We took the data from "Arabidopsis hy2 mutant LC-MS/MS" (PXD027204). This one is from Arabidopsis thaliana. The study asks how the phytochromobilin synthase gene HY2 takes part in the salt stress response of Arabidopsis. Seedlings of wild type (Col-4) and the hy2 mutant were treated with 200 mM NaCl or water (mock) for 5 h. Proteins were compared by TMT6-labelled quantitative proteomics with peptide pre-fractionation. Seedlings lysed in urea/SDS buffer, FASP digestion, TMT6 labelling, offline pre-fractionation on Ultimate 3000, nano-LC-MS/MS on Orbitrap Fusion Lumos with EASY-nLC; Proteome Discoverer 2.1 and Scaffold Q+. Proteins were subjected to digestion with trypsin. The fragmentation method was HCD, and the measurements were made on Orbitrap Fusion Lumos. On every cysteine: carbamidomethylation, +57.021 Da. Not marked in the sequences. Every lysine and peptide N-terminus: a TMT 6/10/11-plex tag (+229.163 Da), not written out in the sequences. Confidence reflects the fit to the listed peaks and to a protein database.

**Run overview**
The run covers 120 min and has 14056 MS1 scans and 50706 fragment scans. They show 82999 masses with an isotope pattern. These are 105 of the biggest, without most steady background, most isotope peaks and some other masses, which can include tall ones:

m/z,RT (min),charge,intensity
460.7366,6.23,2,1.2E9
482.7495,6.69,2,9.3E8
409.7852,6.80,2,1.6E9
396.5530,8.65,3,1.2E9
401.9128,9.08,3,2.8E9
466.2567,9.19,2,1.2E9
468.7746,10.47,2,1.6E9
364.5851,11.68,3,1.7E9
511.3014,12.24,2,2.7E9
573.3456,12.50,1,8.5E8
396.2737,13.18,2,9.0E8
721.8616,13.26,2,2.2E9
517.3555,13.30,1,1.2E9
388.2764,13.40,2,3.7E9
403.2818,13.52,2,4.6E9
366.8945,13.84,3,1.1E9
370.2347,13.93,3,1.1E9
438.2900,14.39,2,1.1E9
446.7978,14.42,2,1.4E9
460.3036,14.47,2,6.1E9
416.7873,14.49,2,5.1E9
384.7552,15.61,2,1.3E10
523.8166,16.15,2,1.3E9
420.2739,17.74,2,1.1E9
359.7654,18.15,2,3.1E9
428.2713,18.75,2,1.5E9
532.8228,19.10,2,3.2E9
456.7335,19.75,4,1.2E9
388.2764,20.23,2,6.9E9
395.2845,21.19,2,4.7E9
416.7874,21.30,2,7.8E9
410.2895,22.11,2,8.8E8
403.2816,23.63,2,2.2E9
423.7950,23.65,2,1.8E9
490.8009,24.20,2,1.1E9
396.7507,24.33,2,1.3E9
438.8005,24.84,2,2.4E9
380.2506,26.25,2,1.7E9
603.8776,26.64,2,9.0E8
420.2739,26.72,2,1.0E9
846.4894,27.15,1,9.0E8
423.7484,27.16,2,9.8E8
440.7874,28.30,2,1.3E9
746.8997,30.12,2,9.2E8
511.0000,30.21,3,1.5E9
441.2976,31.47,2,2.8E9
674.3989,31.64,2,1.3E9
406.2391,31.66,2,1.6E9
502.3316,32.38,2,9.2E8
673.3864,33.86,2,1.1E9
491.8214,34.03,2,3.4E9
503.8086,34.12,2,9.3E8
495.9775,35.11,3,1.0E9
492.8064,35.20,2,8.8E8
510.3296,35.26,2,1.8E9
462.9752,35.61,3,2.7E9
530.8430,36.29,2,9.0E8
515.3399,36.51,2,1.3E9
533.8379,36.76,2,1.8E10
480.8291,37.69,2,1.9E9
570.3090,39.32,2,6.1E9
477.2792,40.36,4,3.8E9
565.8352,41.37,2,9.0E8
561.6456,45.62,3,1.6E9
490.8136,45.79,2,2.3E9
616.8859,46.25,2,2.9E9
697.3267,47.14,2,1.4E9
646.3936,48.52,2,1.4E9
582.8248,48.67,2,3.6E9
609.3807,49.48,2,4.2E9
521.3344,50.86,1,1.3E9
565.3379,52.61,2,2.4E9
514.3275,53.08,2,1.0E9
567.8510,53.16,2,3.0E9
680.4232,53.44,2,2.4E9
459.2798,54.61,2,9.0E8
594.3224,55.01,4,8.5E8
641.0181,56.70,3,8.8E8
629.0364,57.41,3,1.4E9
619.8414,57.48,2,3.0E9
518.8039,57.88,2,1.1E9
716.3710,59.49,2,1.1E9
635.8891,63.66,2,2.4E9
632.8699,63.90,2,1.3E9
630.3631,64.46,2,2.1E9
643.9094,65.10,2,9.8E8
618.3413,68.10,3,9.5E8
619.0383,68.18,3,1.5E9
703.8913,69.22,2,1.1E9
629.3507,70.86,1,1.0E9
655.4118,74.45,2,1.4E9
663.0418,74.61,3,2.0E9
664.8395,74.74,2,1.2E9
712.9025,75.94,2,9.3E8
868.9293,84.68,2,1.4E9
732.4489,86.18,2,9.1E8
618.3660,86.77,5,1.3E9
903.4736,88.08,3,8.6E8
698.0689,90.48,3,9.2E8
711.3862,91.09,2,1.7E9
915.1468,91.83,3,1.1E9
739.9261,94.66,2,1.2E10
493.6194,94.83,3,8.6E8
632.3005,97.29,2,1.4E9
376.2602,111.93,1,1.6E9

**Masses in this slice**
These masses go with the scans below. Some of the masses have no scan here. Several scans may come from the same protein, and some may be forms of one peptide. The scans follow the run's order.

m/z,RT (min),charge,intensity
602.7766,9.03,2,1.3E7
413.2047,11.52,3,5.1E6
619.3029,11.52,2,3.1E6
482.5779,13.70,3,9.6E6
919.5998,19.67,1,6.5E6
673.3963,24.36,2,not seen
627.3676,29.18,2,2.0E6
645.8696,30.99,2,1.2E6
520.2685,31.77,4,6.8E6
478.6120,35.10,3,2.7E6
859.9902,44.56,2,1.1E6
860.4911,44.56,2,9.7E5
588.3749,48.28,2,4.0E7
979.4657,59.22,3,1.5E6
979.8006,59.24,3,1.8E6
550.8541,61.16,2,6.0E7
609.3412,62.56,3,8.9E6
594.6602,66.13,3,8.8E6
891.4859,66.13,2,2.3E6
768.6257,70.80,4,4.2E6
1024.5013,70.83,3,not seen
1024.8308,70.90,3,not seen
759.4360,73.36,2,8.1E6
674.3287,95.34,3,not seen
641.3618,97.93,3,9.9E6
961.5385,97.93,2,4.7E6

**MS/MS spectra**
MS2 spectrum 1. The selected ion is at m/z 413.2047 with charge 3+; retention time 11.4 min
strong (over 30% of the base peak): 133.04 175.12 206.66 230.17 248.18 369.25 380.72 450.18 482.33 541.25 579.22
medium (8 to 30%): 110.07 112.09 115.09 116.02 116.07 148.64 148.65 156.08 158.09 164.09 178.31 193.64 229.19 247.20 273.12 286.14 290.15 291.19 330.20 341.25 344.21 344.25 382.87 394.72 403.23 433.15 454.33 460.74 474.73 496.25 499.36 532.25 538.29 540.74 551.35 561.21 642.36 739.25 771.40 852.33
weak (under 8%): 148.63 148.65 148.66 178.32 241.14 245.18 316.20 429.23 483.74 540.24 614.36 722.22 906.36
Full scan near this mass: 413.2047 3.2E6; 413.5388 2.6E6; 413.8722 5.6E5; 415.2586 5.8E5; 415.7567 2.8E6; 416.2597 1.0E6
Candidate: RLCECDR
Conf.: 99%
Protein: Glyoxylate/hydroxypyruvate reductase A HPR2 (HPR2, Q9CA90)
Peak annotations: y1 (175.12), y3 (450.18), C(cam) immonium (133.04), y4 (579.22), b2-NH3 (482.33), tag ion (230.17), y5 (739.25), y4-H2O (561.21), R-NH3 immonium (112.09), b6++ (532.25), b3-NH3 (642.36), b2 (499.36), y6 (852.33), y2 (290.15), b1++ (193.64), y1-NH3 (158.09), y3-NH3 (433.15), b3++ (330.20), b4++ (394.72), y2-NH3 (273.12), b4-NH3 (771.40), b5++ (474.73), y5-NH3 (722.22)

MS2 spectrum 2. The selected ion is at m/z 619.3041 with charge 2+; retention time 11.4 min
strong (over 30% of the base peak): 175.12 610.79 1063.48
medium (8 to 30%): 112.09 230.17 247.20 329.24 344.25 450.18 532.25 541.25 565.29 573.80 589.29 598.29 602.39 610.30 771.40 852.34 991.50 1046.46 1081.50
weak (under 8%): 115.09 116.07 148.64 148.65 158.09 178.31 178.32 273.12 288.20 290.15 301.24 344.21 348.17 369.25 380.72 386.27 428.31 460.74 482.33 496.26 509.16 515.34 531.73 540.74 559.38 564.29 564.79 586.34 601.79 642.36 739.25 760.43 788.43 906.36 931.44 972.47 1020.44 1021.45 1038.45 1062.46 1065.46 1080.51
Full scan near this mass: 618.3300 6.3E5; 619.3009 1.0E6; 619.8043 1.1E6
Same neutral mass as scan 1, at another charge and at about the same time. Recurring here: that scan's b6++, y1, y2, y3, y5 and y6.
Candidate: RLCECDR
Conf.: 98%
Protein: Glyoxylate/hydroxypyruvate reductase A HPR2 (HPR2, Q9CA90)
Peak annotations: p-NH3++ (610.79), y1 (175.12), b6 (1063.48), p-H2O++ (610.30), tag ion (230.17), b6++ (532.25), y6 (852.34), b6-NH3 (1046.46), y3 (450.18), b4-NH3 (771.40), R-NH3 immonium (112.09), b1 (386.27), y1-NH3 (158.09), b3-NH3 (642.36), b4 (788.43), y5 (739.25), b5-NH3 (931.44), y2 (290.15), y2-NH3 (273.12), b2-NH3 (482.33), a4 (760.43)

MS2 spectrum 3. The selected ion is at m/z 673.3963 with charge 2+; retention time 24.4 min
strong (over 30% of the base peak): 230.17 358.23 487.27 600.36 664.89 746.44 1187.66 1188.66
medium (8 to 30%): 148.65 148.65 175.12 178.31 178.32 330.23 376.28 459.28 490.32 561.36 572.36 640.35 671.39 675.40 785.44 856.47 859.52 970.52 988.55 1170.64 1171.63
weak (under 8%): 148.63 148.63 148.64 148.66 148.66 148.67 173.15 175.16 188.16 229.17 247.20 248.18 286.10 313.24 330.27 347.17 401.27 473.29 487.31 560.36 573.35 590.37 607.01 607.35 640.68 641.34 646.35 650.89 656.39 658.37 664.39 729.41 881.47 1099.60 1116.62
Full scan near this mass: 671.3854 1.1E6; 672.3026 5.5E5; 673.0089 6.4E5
Candidate: QEIANANK
Conf.: 99%
Protein: Structural maintenance of chromosomes protein 3 (SMC3, Q56YN8)
Peak annotations: tag ion (230.17), b2 (487.27), y5 (746.44), b1 (358.23), b3 (600.36), p-NH3++ (664.89), b4 (671.39), y1 (376.28), b5 (785.44), y6 (859.52), y4 (675.40), y3 (561.36), a2 (459.28), b6 (856.47), y2 (490.32), a1 (330.23), b7 (970.52), a3 (572.36), p-H2O++ (664.39), y5-NH3 (729.41), y2-NH3 (473.29), y4-NH3 (658.37)

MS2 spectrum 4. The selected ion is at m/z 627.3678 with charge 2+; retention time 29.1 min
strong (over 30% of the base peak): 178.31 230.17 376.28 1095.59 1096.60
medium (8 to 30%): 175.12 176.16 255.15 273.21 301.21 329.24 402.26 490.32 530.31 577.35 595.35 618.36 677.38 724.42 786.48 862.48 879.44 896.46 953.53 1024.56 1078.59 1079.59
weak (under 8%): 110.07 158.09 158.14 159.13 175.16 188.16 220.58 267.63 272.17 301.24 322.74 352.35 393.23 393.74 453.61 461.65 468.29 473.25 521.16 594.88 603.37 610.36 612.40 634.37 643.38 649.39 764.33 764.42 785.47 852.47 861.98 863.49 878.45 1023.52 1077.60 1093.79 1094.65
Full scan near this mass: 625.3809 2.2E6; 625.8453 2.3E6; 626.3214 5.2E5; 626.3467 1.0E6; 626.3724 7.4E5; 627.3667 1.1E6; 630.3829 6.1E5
Candidate: ATQFSNK
Conf.: 99%
Protein: Structural maintenance of chromosomes protein 3 (SMC3, Q56YN8)
Peak annotations: tag ion (230.17), y1 (376.28), y6 (953.53), b1 (301.21), y4 (724.42), y3 (577.35), b3 (530.31), b2 (402.26), a1 (273.21), p-H2O++ (618.36), b4 (677.38), y2 (490.32), a4 (649.39), b5 (764.42), b6 (878.45), y5 (852.47)

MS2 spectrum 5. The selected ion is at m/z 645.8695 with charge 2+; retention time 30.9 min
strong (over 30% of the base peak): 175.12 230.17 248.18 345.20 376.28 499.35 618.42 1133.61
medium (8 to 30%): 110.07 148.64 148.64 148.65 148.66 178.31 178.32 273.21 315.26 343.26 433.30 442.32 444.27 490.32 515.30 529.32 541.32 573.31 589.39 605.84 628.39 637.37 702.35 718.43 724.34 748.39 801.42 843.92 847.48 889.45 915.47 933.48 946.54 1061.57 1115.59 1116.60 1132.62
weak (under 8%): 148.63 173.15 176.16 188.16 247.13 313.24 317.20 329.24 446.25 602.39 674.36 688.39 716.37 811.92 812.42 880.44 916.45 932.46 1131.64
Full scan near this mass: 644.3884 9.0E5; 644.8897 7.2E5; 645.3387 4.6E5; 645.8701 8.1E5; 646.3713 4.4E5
Candidate: DVEEVNK
Conf.: 99%
Protein: SEC1 family transport protein SLY1 (SLY1, Q9SL48)
Peak annotations: tag ion (230.17), b1 (345.20), y1 (376.28), b4 (702.35), y2 (490.32), b3 (573.31), y6 (946.54), y3 (589.39), b5 (801.42), y4 (718.43), y5 (847.48), b6 (915.47), b2 (444.27), a4 (674.36), a1 (317.20)

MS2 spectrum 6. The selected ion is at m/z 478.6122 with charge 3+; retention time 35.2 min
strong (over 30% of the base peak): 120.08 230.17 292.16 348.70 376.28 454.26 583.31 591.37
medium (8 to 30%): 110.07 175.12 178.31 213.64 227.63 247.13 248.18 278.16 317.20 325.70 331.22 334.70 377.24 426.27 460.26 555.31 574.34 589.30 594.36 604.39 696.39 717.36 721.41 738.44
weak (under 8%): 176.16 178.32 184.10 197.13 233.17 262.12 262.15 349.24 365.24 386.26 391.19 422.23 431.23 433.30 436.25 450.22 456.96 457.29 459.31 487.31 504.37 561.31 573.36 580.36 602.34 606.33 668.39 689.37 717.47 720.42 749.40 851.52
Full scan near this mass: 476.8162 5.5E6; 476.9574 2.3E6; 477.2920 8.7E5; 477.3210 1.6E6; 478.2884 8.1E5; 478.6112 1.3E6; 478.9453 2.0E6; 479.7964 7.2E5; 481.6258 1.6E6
Candidate: SHELFNTK
Conf.: 99%
Protein: Structural maintenance of chromosomes protein 3 (SMC3, Q56YN8)
Peak annotations: b3++ (292.16), b3 (583.31), tag ion (230.17), b2 (454.26), y3 (591.37), y1 (376.28), F immonium (120.08), b4++ (348.70), y4 (738.44), b2++ (227.63), b4 (696.39), y3-NH3 (574.34), y4-NH3 (721.41), b1 (317.20), y5++ (426.27), a3 (555.31), H immonium (110.07), y3-H2O (573.36), y2-H2O (459.31), b2-H2O (436.25), a4 (668.39), y5 (851.52), y4-H2O (720.42), internal FN (262.12), b5++ (422.23)

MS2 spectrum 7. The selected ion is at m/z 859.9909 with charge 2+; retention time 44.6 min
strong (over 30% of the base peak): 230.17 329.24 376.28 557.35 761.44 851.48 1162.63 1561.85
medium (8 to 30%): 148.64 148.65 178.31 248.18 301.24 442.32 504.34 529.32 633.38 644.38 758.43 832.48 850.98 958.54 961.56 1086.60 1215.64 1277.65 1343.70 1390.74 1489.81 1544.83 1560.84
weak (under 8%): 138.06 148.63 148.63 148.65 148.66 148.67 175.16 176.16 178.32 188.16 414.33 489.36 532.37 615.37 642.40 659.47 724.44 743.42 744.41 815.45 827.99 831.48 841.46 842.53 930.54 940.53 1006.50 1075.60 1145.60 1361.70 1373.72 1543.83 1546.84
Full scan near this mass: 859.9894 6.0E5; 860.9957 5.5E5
Candidate: VLDSNTVQEQK
Conf.: 99%
Protein: Structural maintenance of chromosomes protein 3 (SMC3, Q56YN8)
Peak annotations: tag ion (230.17), b3 (557.35), b1 (329.24), y1 (376.28), p-NH3++ (851.48), y8 (1162.63), y4 (761.44), a1 (301.24), y2 (504.34), y3 (633.38), y10 (1390.74), b2 (442.32), b7 (958.54), y9 (1277.65), b9 (1215.64), p-H2O++ (850.98), b8 (1086.60), b5 (758.43), y6 (961.56), b10 (1343.70), b4 (644.38), a7 (930.54), y4-NH3 (744.41), b7-H2O (940.53), y7 (1075.60), a2 (414.33), b6-H2O (841.46), y4-H2O (743.42), y10-NH3 (1373.72), y3-H2O (615.37), y8-NH3 (1145.60)

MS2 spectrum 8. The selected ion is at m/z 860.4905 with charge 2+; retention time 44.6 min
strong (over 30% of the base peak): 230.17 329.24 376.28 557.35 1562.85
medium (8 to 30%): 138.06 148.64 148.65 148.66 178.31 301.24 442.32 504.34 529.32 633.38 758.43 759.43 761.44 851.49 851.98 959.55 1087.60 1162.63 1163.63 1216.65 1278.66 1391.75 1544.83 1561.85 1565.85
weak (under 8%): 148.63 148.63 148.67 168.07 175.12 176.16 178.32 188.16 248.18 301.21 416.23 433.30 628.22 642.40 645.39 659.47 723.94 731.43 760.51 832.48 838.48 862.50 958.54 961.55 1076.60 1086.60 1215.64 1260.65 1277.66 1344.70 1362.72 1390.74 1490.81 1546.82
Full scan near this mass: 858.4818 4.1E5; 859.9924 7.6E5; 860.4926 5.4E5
Candidate: VLDSNTVQEQK as its M+1 isotope
Conf.: 99%
Protein: Structural maintenance of chromosomes protein 3 (SMC3, Q56YN8)
Peak annotations: tag ion (230.17), b3 (557.35), y1 (376.28), b1 (329.24), a1 (301.24), y10 isotope (1391.75), y8 isotope (1163.63), y2 (504.34), y4 (761.44), b9 isotope (1216.65), y9 isotope (1278.66), y8 (1162.63), b7 isotope (959.55), b5 isotope (759.43), b2 (442.32), b8 isotope (1087.60), y3 (633.38), b5 (758.43), b7 (958.54), b9 (1215.64), y6 (961.55), y10 (1390.74), y9 (1277.66), b8 (1086.60)

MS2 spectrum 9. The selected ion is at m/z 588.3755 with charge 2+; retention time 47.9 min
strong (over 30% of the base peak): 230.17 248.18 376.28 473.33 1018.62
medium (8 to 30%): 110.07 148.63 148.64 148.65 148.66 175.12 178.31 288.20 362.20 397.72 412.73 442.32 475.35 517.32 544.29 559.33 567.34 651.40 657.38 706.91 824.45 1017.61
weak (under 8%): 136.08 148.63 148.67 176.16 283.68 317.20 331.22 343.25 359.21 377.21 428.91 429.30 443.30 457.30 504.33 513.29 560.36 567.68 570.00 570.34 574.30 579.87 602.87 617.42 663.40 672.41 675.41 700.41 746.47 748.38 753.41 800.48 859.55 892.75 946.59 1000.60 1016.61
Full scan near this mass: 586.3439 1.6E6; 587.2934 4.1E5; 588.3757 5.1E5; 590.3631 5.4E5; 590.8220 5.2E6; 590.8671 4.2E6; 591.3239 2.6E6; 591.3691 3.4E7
Candidate: SLELAGK
Conf.: 70%
Alternative assignments: anything else - 30%
Protein: Cytochrome P450, family 712, subfamily A, polypeptide 1 (CYP712A1, O48532), if the peptide is right
Peak annotations: tag ion (230.17), y1 (376.28), b3 (559.33), y4 (617.42), b1 (317.20), y5 (746.47), b6 (800.48), y6 (859.55), b4 (672.41), y3 (504.33)

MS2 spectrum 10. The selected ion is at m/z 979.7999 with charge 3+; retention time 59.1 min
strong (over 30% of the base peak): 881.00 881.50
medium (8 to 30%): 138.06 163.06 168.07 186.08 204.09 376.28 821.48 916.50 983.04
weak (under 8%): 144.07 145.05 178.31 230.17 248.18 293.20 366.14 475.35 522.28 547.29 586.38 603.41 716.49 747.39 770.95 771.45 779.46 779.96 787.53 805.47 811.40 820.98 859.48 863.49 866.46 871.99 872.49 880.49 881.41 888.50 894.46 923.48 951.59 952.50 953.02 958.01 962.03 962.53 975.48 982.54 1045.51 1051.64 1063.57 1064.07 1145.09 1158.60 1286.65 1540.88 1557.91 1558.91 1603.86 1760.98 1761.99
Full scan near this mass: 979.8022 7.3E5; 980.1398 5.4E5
Candidate: N(HexNAc2Hex6)YTYAIQVK as its M+1 isotope
Conf.: 90%
Protein: hypothetical protein (AT9943_LOCUS17850, A0A7G2FAW2)
Peak annotations: Y1++ isotope (881.50), Y1++ (881.00), oxonium HexNAc (204.09), oxonium HexNAc fragment (138.06), Y2++ isotope (983.04), oxonium HexNAc-2H2O (168.07), y1 (376.28), oxonium HexNAc-H2O (186.08), Y3++ isotope (1064.07), Y0++ isotope (779.96), Y2++ (982.54), y3 (603.41), tag ion (230.17), y2 (475.35), Y0++ (779.46), Y1 isotope (1761.99), Y3++ (1063.57), oxonium HexHexNAc (366.14), y5 (787.53), y4 (716.49), Y0 isotope (1558.91), y3-NH3 (586.38), y7 (1051.64), oxonium HexNAc fragment (144.07), Y0 (1557.91), Y1 (1760.98)

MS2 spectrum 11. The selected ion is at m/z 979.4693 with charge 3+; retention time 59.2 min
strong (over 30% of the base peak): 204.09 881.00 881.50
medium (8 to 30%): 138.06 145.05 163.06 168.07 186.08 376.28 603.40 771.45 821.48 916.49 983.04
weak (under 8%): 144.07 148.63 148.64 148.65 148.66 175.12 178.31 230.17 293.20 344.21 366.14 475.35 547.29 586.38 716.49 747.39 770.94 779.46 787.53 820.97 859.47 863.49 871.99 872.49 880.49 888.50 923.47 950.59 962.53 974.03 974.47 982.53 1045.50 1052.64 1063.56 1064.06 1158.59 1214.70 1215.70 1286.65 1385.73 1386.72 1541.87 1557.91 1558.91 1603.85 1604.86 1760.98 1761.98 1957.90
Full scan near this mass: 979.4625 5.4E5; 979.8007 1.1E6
Candidate: N(HexNAc2Hex6)YTYAIQVK
Conf.: 90%
Protein: hypothetical protein (AT9943_LOCUS17850, A0A7G2FAW2)
Peak annotations: Y1++ isotope (881.50), Y1++ (881.00), oxonium HexNAc (204.09), oxonium HexNAc fragment (138.06), oxonium HexNAc-2H2O (168.07), y1 (376.28), oxonium HexNAc-H2O (186.08), y3 (603.40), Y0++ (779.46), y2 (475.35), Y2++ (982.53), tag ion (230.17), Y1 isotope (1761.98), y4 (716.49), oxonium HexHexNAc (366.14), y5 (787.53), Y3++ (1063.56), Y1 (1760.98), Y0 isotope (1558.91), oxonium HexNAc fragment (144.07), y8 isotope (1215.70), y6 (950.59), y8 (1214.70), Y0 (1557.91), b1 (344.21), y3-NH3 (586.38)

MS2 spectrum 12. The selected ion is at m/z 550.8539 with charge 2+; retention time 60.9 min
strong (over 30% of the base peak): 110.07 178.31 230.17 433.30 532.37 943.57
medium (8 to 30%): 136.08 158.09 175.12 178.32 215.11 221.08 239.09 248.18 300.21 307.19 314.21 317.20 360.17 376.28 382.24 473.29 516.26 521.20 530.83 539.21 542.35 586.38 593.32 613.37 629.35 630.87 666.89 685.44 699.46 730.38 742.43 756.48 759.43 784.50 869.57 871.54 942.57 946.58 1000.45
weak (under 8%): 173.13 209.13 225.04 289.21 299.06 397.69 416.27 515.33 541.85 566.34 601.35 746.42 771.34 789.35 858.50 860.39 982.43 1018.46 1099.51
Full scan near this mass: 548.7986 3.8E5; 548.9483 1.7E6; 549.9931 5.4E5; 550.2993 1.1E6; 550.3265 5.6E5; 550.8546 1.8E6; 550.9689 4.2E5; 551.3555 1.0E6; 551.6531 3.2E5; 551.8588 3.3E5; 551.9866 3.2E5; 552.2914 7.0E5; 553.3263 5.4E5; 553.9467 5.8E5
Candidate: SVGIIGLGR
Conf.: 50%
Alternative assignments: SVGLLGLGR - 50%
I/L variants: identical fragment masses.
Protein: Glyoxylate/hydroxypyruvate reductase A HPR2 (HPR2, Q9CA90)
Peak annotations, taking the likeliest candidate: tag ion (230.17), y1 (175.12), b4 (586.38), b6 (756.48), y7 (685.44), b1 (317.20), b5 (699.46), y1-NH3 (158.09), y2-NH3 (215.11), b7 (869.57), y8 (784.50), b3 (473.29), a1 (289.21), y5 (515.33), p-H2O++ (541.85), b2 (416.27)

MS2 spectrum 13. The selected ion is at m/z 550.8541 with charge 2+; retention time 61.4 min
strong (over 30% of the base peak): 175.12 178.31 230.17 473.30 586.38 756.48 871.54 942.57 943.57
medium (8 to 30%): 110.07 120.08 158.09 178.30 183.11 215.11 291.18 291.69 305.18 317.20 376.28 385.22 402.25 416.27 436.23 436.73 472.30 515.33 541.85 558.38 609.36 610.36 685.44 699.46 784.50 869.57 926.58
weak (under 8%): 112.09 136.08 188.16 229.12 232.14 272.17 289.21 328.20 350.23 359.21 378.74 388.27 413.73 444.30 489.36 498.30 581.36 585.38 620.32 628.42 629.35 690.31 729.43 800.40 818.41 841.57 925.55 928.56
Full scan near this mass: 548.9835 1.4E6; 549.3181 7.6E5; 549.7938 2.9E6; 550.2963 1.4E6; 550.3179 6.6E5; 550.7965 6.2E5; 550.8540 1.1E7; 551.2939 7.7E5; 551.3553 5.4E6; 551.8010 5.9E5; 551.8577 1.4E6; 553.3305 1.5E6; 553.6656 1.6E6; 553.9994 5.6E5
Candidate: SVGIIGLGR
Conf.: 50%
Alternative assignments: SVGLLGLGR - 50%
I/L variants: identical fragment masses.
Protein: Glyoxylate/hydroxypyruvate reductase A HPR2 (HPR2, Q9CA90)
Peak annotations, taking the likeliest candidate: b4 (586.38), b6 (756.48), tag ion (230.17), b3 (473.30), y1 (175.12), b5 (699.46), y7 (685.44), b1 (317.20), y2-NH3 (215.11), y8 (784.50), p-H2O++ (541.85), b7 (869.57), b8 (926.58), a4 (558.38), b2 (416.27), y4 (402.25), y4-NH3 (385.22), y1-NH3 (158.09), y5 (515.33), a1 (289.21), y3-NH3 (328.20), y2 (232.14), y5-NH3 (498.30), R-NH3 immonium (112.09), a2 (388.27), y6 (628.42), a7 (841.57)

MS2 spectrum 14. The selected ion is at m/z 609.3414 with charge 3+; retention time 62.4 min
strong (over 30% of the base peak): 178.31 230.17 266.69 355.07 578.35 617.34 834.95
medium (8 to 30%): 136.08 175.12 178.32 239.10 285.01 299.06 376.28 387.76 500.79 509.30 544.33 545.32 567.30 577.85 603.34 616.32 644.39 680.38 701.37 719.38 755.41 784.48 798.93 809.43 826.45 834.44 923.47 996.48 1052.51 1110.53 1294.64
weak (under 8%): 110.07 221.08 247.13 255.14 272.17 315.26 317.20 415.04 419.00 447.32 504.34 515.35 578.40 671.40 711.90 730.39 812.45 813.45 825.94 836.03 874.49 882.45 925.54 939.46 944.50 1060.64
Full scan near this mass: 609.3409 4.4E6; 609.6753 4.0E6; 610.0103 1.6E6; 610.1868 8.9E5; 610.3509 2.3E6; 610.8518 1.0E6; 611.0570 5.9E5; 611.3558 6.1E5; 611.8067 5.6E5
Candidate: SSYLENELEKR
Conf.: 99%
Protein: Glyoxylate/hydroxypyruvate reductase A HPR2 (HPR2, Q9CA90)
Peak annotations: tag ion (230.17), y2++ (266.69), y6++ (509.30), y1 (175.12), b10++ (826.45), Y immonium (136.08), b5 (809.43), b3 (567.30), b7 (1052.51), p-H2O+++ (603.34), y10++ (755.41), b4 (680.38), y4++ (387.76), y3-NH3 (644.39), b6 (923.47), b9 (1294.64), y6-NH3++ (500.79), y2-NH3 (515.35), b1 (317.20), y9++ (711.90)

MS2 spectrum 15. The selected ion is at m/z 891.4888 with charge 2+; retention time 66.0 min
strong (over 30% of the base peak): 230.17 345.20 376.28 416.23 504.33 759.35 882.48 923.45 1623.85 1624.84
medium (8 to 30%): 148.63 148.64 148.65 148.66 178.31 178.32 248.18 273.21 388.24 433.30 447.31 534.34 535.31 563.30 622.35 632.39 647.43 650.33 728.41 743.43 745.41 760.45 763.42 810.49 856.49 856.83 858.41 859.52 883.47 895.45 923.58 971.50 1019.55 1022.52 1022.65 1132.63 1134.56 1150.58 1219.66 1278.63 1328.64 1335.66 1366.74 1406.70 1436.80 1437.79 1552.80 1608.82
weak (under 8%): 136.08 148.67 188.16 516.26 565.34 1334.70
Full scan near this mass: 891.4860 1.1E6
Candidate: DAFSLCVQQGAK
Conf.: 99%
Protein: Sirohydrochlorin ferrochelatase, chloroplastic (SIRB, Q84JH7)
Peak annotations: tag ion (230.17), b1 (345.20), y1 (376.28), b6 (923.45), p-H2O++ (882.48), y3 (504.33), b2 (416.23), b4 (650.33), b3 (563.30), y5 (760.45), y2 (447.31), b8 (1150.58), y7 (1019.55), b5 (763.42), y4 (632.39), y9 (1219.66), y6 (859.52), b7 (1022.52), b9 (1278.63), a3 (535.31), y8 (1132.63), a6 (895.45), y10 (1366.74), b11 (1406.70), b10 (1335.66), a2 (388.24), y5-NH3 (743.43), b5-H2O (745.41)

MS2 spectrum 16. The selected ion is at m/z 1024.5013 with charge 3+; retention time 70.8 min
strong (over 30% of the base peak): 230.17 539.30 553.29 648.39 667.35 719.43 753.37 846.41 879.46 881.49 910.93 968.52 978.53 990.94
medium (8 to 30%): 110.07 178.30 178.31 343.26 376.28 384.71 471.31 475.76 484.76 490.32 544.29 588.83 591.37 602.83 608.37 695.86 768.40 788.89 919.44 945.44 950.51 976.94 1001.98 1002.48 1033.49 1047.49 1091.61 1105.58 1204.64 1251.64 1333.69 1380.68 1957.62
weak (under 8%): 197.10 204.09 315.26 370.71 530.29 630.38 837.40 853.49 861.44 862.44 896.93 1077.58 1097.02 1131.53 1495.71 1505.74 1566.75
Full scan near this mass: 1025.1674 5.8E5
Candidate: IQHCLSHVEGDADECLVCAGTNK
Conf.: 99%
Protein: Sirohydrochlorin ferrochelatase, chloroplastic (SIRB, Q84JH7)
Peak annotations: y6 (879.46), b11++ (753.37), y4 (648.39), y7 (978.53), b13++ (846.41), y5 (719.43), tag ion (230.17), b7++ (553.29), b15++ (990.94), b9++ (667.35), b14++ (910.93), b5 (881.49), b6 (968.52), b7-H2O++ (544.29), b8++ (602.83), b7 (1105.58), b4 (768.40), y1 (376.28), y2 (490.32), H immonium (110.07), y3 (591.37), b6-H2O (950.51), b3 (608.37), y9 (1251.64), b2 (471.31), b6-H2O++ (475.76), y8 (1091.61), b8 (1204.64), b6++ (484.76), b4++ (384.71), b12++ (788.89), b1 (343.26), b16++ (1047.49), b9 (1333.69), y10 (1380.68), b10++ (695.86), b13-H2O++ (837.40), a5 (853.49), a7 (1077.58), a1 (315.26), y11 (1495.71), y12 (1566.75), b11 (1505.74), y4-H2O (630.38), y6-H2O (861.44), b17++ (1097.02)

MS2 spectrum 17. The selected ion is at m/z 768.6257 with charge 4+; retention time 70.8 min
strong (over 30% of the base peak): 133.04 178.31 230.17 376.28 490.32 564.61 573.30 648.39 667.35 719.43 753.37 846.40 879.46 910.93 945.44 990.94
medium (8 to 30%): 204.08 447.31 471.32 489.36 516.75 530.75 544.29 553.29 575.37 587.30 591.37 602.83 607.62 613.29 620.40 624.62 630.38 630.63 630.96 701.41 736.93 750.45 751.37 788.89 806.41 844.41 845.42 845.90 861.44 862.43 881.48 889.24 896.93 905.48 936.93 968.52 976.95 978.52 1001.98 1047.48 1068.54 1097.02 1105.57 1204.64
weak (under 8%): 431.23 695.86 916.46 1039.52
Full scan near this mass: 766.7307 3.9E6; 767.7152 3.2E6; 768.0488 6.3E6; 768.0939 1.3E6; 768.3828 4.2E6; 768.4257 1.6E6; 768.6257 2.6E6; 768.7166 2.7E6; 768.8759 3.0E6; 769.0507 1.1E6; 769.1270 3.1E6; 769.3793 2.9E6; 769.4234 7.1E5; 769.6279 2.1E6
Same neutral mass as scan 16, in a different charge state and at about the same time. The peaks in common include scan 16's b17++, y1, y2, y3, y4, y5, y6 and y7.
Candidate: IQHCLSHVEGDADECLVCAGTNK
Conf.: 99%
Protein: Sirohydrochlorin ferrochelatase, chloroplastic (SIRB, Q84JH7)
Peak annotations: y4 (648.39), b13++ (846.40), b14++ (910.93), b15++ (990.94), y1 (376.28), y6 (879.46), y5 (719.43), b11++ (753.37), y2 (490.32), C(cam) immonium (133.04), b13+++ (564.61), b9++ (667.35), tag ion (230.17), y3 (591.37), b16++ (1047.48), b12++ (788.89), b14+++ (607.62), b7++ (553.29), y4-H2O (630.38), y6-H2O (861.44), y6-NH3 (862.43), b5 (881.48), b8++ (602.83), b7 (1105.57), y5-H2O (701.41), y7 (978.52), b8 (1204.64), b6 (968.52), b17++ (1097.02), b2 (471.32), b7-H2O++ (544.29), y6-H2O++ (431.23), b10++ (695.86)

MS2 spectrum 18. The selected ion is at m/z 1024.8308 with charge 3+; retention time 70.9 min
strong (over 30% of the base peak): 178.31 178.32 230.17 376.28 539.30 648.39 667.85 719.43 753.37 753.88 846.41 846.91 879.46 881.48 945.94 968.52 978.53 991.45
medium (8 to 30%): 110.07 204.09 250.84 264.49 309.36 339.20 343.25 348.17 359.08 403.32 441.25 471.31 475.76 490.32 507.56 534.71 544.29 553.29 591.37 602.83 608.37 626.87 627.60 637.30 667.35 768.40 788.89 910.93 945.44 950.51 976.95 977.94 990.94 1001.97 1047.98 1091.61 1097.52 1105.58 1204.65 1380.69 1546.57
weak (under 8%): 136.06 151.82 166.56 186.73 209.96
Candidate: IQHCLSHVEGDADECLVCAGTNK as its M+1 isotope
Conf.: 99%
Protein: Sirohydrochlorin ferrochelatase, chloroplastic (SIRB, Q84JH7)
Peak annotations: y6 (879.46), y4 (648.39), tag ion (230.17), y7 (978.53), b13++ isotope (846.91), b11++ isotope (753.88), y5 (719.43), b13++ (846.41), b11++ (753.37), b9++ isotope (667.85), b6 (968.52), b5 (881.48), b15++ isotope (991.45), y1 (376.28), b7++ (553.29), H immonium (110.07), y3 (591.37), b14++ (910.93), y2 (490.32), b4 (768.40), b7-H2O++ (544.29), b15++ (990.94), b1 (343.25), b6-H2O (950.51), b12++ (788.89), b2 (471.31), b9++ (667.35), b6-H2O++ (475.76), y8 (1091.61), b8 (1204.65), b8++ (602.83), b7 (1105.58), b3 (608.37), y10 (1380.69), b5++ (441.25)

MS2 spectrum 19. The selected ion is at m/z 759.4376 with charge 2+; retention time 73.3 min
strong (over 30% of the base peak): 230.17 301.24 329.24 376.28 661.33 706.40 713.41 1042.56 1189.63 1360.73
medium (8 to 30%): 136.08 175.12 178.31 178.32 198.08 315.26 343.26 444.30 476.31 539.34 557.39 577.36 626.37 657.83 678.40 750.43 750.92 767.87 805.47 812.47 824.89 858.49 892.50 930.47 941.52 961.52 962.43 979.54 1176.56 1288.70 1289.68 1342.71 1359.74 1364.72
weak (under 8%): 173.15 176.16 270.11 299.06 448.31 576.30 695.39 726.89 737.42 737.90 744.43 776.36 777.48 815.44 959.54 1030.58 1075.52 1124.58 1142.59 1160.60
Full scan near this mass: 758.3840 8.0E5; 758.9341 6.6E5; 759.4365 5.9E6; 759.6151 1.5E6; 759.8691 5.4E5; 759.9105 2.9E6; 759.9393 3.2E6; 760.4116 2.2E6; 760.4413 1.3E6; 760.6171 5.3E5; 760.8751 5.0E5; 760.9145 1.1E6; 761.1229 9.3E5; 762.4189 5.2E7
Candidate: VFTEVSSYK
Conf.: 99%
Protein: Receptor-like protein kinase HERK 1 (HERK1, Q9LX66)
Peak annotations: tag ion (230.17), y8 (1189.63), b1 (329.24), y4 (713.41), b4 (706.40), y1 (376.28), a1 (301.24), y7 (1042.56), y5 (812.47), b5 (805.47), b2 (476.31), y3 (626.37), b3 (577.36), y6 (941.52), b6 (892.50), y2 (539.34), p-H2O++ (750.43), p-NH3++ (750.92), b7-H2O (961.52), Y immonium (136.08), b7 (979.54), a4 (678.40), b8-H2O (1124.58), b8 (1142.59), a5 (777.48), a2 (448.31)
Likely interfering peptide: LTIWDTAGQER, charge 2, m/z 759.91; its peaks: y1 (175.12), b2 (444.30), b3 (557.39), y6 (661.33), y7 (776.36), b5 (858.49), b6 (959.54), y8 (962.43), b7 (1030.58), y9 (1075.52), y10 (1176.56)

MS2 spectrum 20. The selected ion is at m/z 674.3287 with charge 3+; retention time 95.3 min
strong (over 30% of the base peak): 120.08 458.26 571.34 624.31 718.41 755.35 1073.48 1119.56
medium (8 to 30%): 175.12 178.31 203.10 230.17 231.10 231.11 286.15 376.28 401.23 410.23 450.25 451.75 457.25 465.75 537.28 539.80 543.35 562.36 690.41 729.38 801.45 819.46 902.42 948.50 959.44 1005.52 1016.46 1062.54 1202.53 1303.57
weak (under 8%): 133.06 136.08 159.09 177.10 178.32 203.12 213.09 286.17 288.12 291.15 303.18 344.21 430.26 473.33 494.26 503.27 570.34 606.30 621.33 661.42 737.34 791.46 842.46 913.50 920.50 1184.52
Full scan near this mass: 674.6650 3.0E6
Candidate: NNLFTEGGGFMSSFQR
Conf.: 99%
Protein: SEC1 family transport protein SLY1 (SLY1, Q9SL48)
Peak annotations: b3 (571.34), F immonium (120.08), y5 (624.31), b2 (458.26), y6 (755.35), b4 (718.41), y10 (1073.48), b9 (1119.56), b5 (819.46), b5-H2O (801.45), y4 (537.28), y9 (1016.46), a3 (543.35), y1 (175.12), y8 (959.44), y11 (1202.53), y7 (902.42), b6 (948.50), tag ion (230.17), y12 (1303.57), a4 (690.41), b8 (1062.54), b7 (1005.52), internal TE-CO (203.10), internal TE (231.10), y2-NH3 (286.15), y3 (450.25), b1 (344.21), internal TEG (288.12), y11-H2O (1184.52), a2 (430.26), y2 (303.18), internal TE-H2O (213.09), a5 (791.46), y5-H2O (606.30), y6-H2O (737.34), a6 (920.50)

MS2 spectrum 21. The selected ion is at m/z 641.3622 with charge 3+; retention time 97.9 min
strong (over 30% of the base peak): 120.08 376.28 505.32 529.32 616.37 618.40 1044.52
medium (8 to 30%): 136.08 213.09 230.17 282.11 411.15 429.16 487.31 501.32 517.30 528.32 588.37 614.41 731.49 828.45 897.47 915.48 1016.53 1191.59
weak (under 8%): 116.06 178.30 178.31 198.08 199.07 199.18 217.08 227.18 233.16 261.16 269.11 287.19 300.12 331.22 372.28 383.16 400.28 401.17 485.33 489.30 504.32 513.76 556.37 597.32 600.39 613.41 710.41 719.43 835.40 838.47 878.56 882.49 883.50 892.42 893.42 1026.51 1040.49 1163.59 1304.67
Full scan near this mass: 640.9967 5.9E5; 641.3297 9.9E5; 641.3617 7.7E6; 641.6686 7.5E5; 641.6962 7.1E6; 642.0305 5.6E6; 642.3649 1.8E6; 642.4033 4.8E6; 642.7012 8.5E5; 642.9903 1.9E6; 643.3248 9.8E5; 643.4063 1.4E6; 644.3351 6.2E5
Candidate: TWVPDSEFLLEK
Conf.: 99%
Protein: Receptor-like protein kinase HERK 1 (HERK1, Q9LX66)
Peak annotations: b3 (616.37), y2 (505.32), y3 (618.40), b7 (1044.52), F immonium (120.08), y1 (376.28), b8 (1191.59), y4 (731.49), b5 (828.45), b2 (517.30), tag ion (230.17), y2-H2O (487.31), internal PDS-H2O (282.11), a3 (588.37), b6 (915.48), b6-H2O (897.47), a7 (1016.53), internal PDSE (429.16), internal PD (213.09), y5 (878.56), b7-H2O (1026.51), internal PDS (300.12), a8 (1163.59), internal FL-CO (233.16), b1 (331.22), b9 (1304.67), internal LL-CO (199.18), internal SE-H2O (199.07), internal SE (217.08), internal LL (227.18), internal FL (261.16), a2 (489.30), y3-H2O (600.39)
Likely interfering peptide: ALAAYYFGSEEAMIR, charge 3, m/z 641.00; its peaks: b3 (485.33), b4 (556.37), b5 (719.43), y7 (835.40), b6 (882.49), y8 (892.42)

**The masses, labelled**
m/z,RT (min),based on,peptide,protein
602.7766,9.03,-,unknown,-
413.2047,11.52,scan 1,RLCECDR,HPR2
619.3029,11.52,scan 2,RLCECDR,HPR2
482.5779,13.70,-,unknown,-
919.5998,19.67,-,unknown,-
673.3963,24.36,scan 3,QEIANANK,SMC3
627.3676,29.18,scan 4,ATQFSNK,SMC3
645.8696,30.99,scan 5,DVEEVNK,SLY1
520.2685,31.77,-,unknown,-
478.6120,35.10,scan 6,SHELFNTK,SMC3
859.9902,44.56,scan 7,VLDSNTVQEQK,SMC3
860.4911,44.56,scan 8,VLDSNTVQEQK as its M+1 isotope,SMC3
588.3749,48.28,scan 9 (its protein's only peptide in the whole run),SLELAGK (uncertain),"CYP712A1, if the peptide is right (rests on one peptide)"
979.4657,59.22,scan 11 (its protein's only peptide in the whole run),N(HexNAc2Hex6)YTYAIQVK,hypothetical protein (A0A7G2FAW2) (rests on one peptide)
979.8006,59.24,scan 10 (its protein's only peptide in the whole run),N(HexNAc2Hex6)YTYAIQVK as its M+1 isotope,hypothetical protein (A0A7G2FAW2) (rests on one peptide)
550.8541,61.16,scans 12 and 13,SVGIIGLGR (I or L uncertain),HPR2
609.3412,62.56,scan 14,SSYLENELEKR,HPR2
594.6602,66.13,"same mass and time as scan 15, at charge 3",DAFSLCVQQGAK,SIRB
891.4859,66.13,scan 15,DAFSLCVQQGAK,SIRB
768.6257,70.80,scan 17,IQHCLSHVEGDADECLVCAGTNK,SIRB
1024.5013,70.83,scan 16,IQHCLSHVEGDADECLVCAGTNK,SIRB
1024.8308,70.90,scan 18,IQHCLSHVEGDADECLVCAGTNK as its M+1 isotope,SIRB
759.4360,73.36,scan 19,VFTEVSSYK,HERK1
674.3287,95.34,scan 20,NNLFTEGGGFMSSFQR,SLY1
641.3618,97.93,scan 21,TWVPDSEFLLEK,HERK1
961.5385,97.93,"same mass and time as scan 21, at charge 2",TWVPDSEFLLEK,HERK1

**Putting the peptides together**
- Scans 1, 2, 12, 13 and 14: 3 peptides of Glyoxylate/hydroxypyruvate reductase A HPR2 (HPR2, Q9CA90). These scans cover residues 13-23, 118-124 and 146-154 of its 313 residues.
- Scans 3, 4, 6, 7 and 8: 4 peptides of Structural maintenance of chromosomes protein 3 (SMC3, Q56YN8). These scans cover residues 382-388, 405-415, 451-458 and 727-734 of its 1204 residues.
- Scans 5 and 20: 2 peptides of SEC1 family transport protein SLY1 (SLY1, Q9SL48). These scans cover residues 224-239 and 322-328 of its 627 residues.
- Scans 15, 16, 17 and 18: 2 peptides of Sirohydrochlorin ferrochelatase, chloroplastic (SIRB, Q84JH7). These scans cover residues 130-141 and 196-218 of its 225 residues.
- Scans 19 and 21: 2 peptides of Receptor-like protein kinase HERK 1 (HERK1, Q9LX66). These scans cover residues 82-90 and 223-234 of its 830 residues.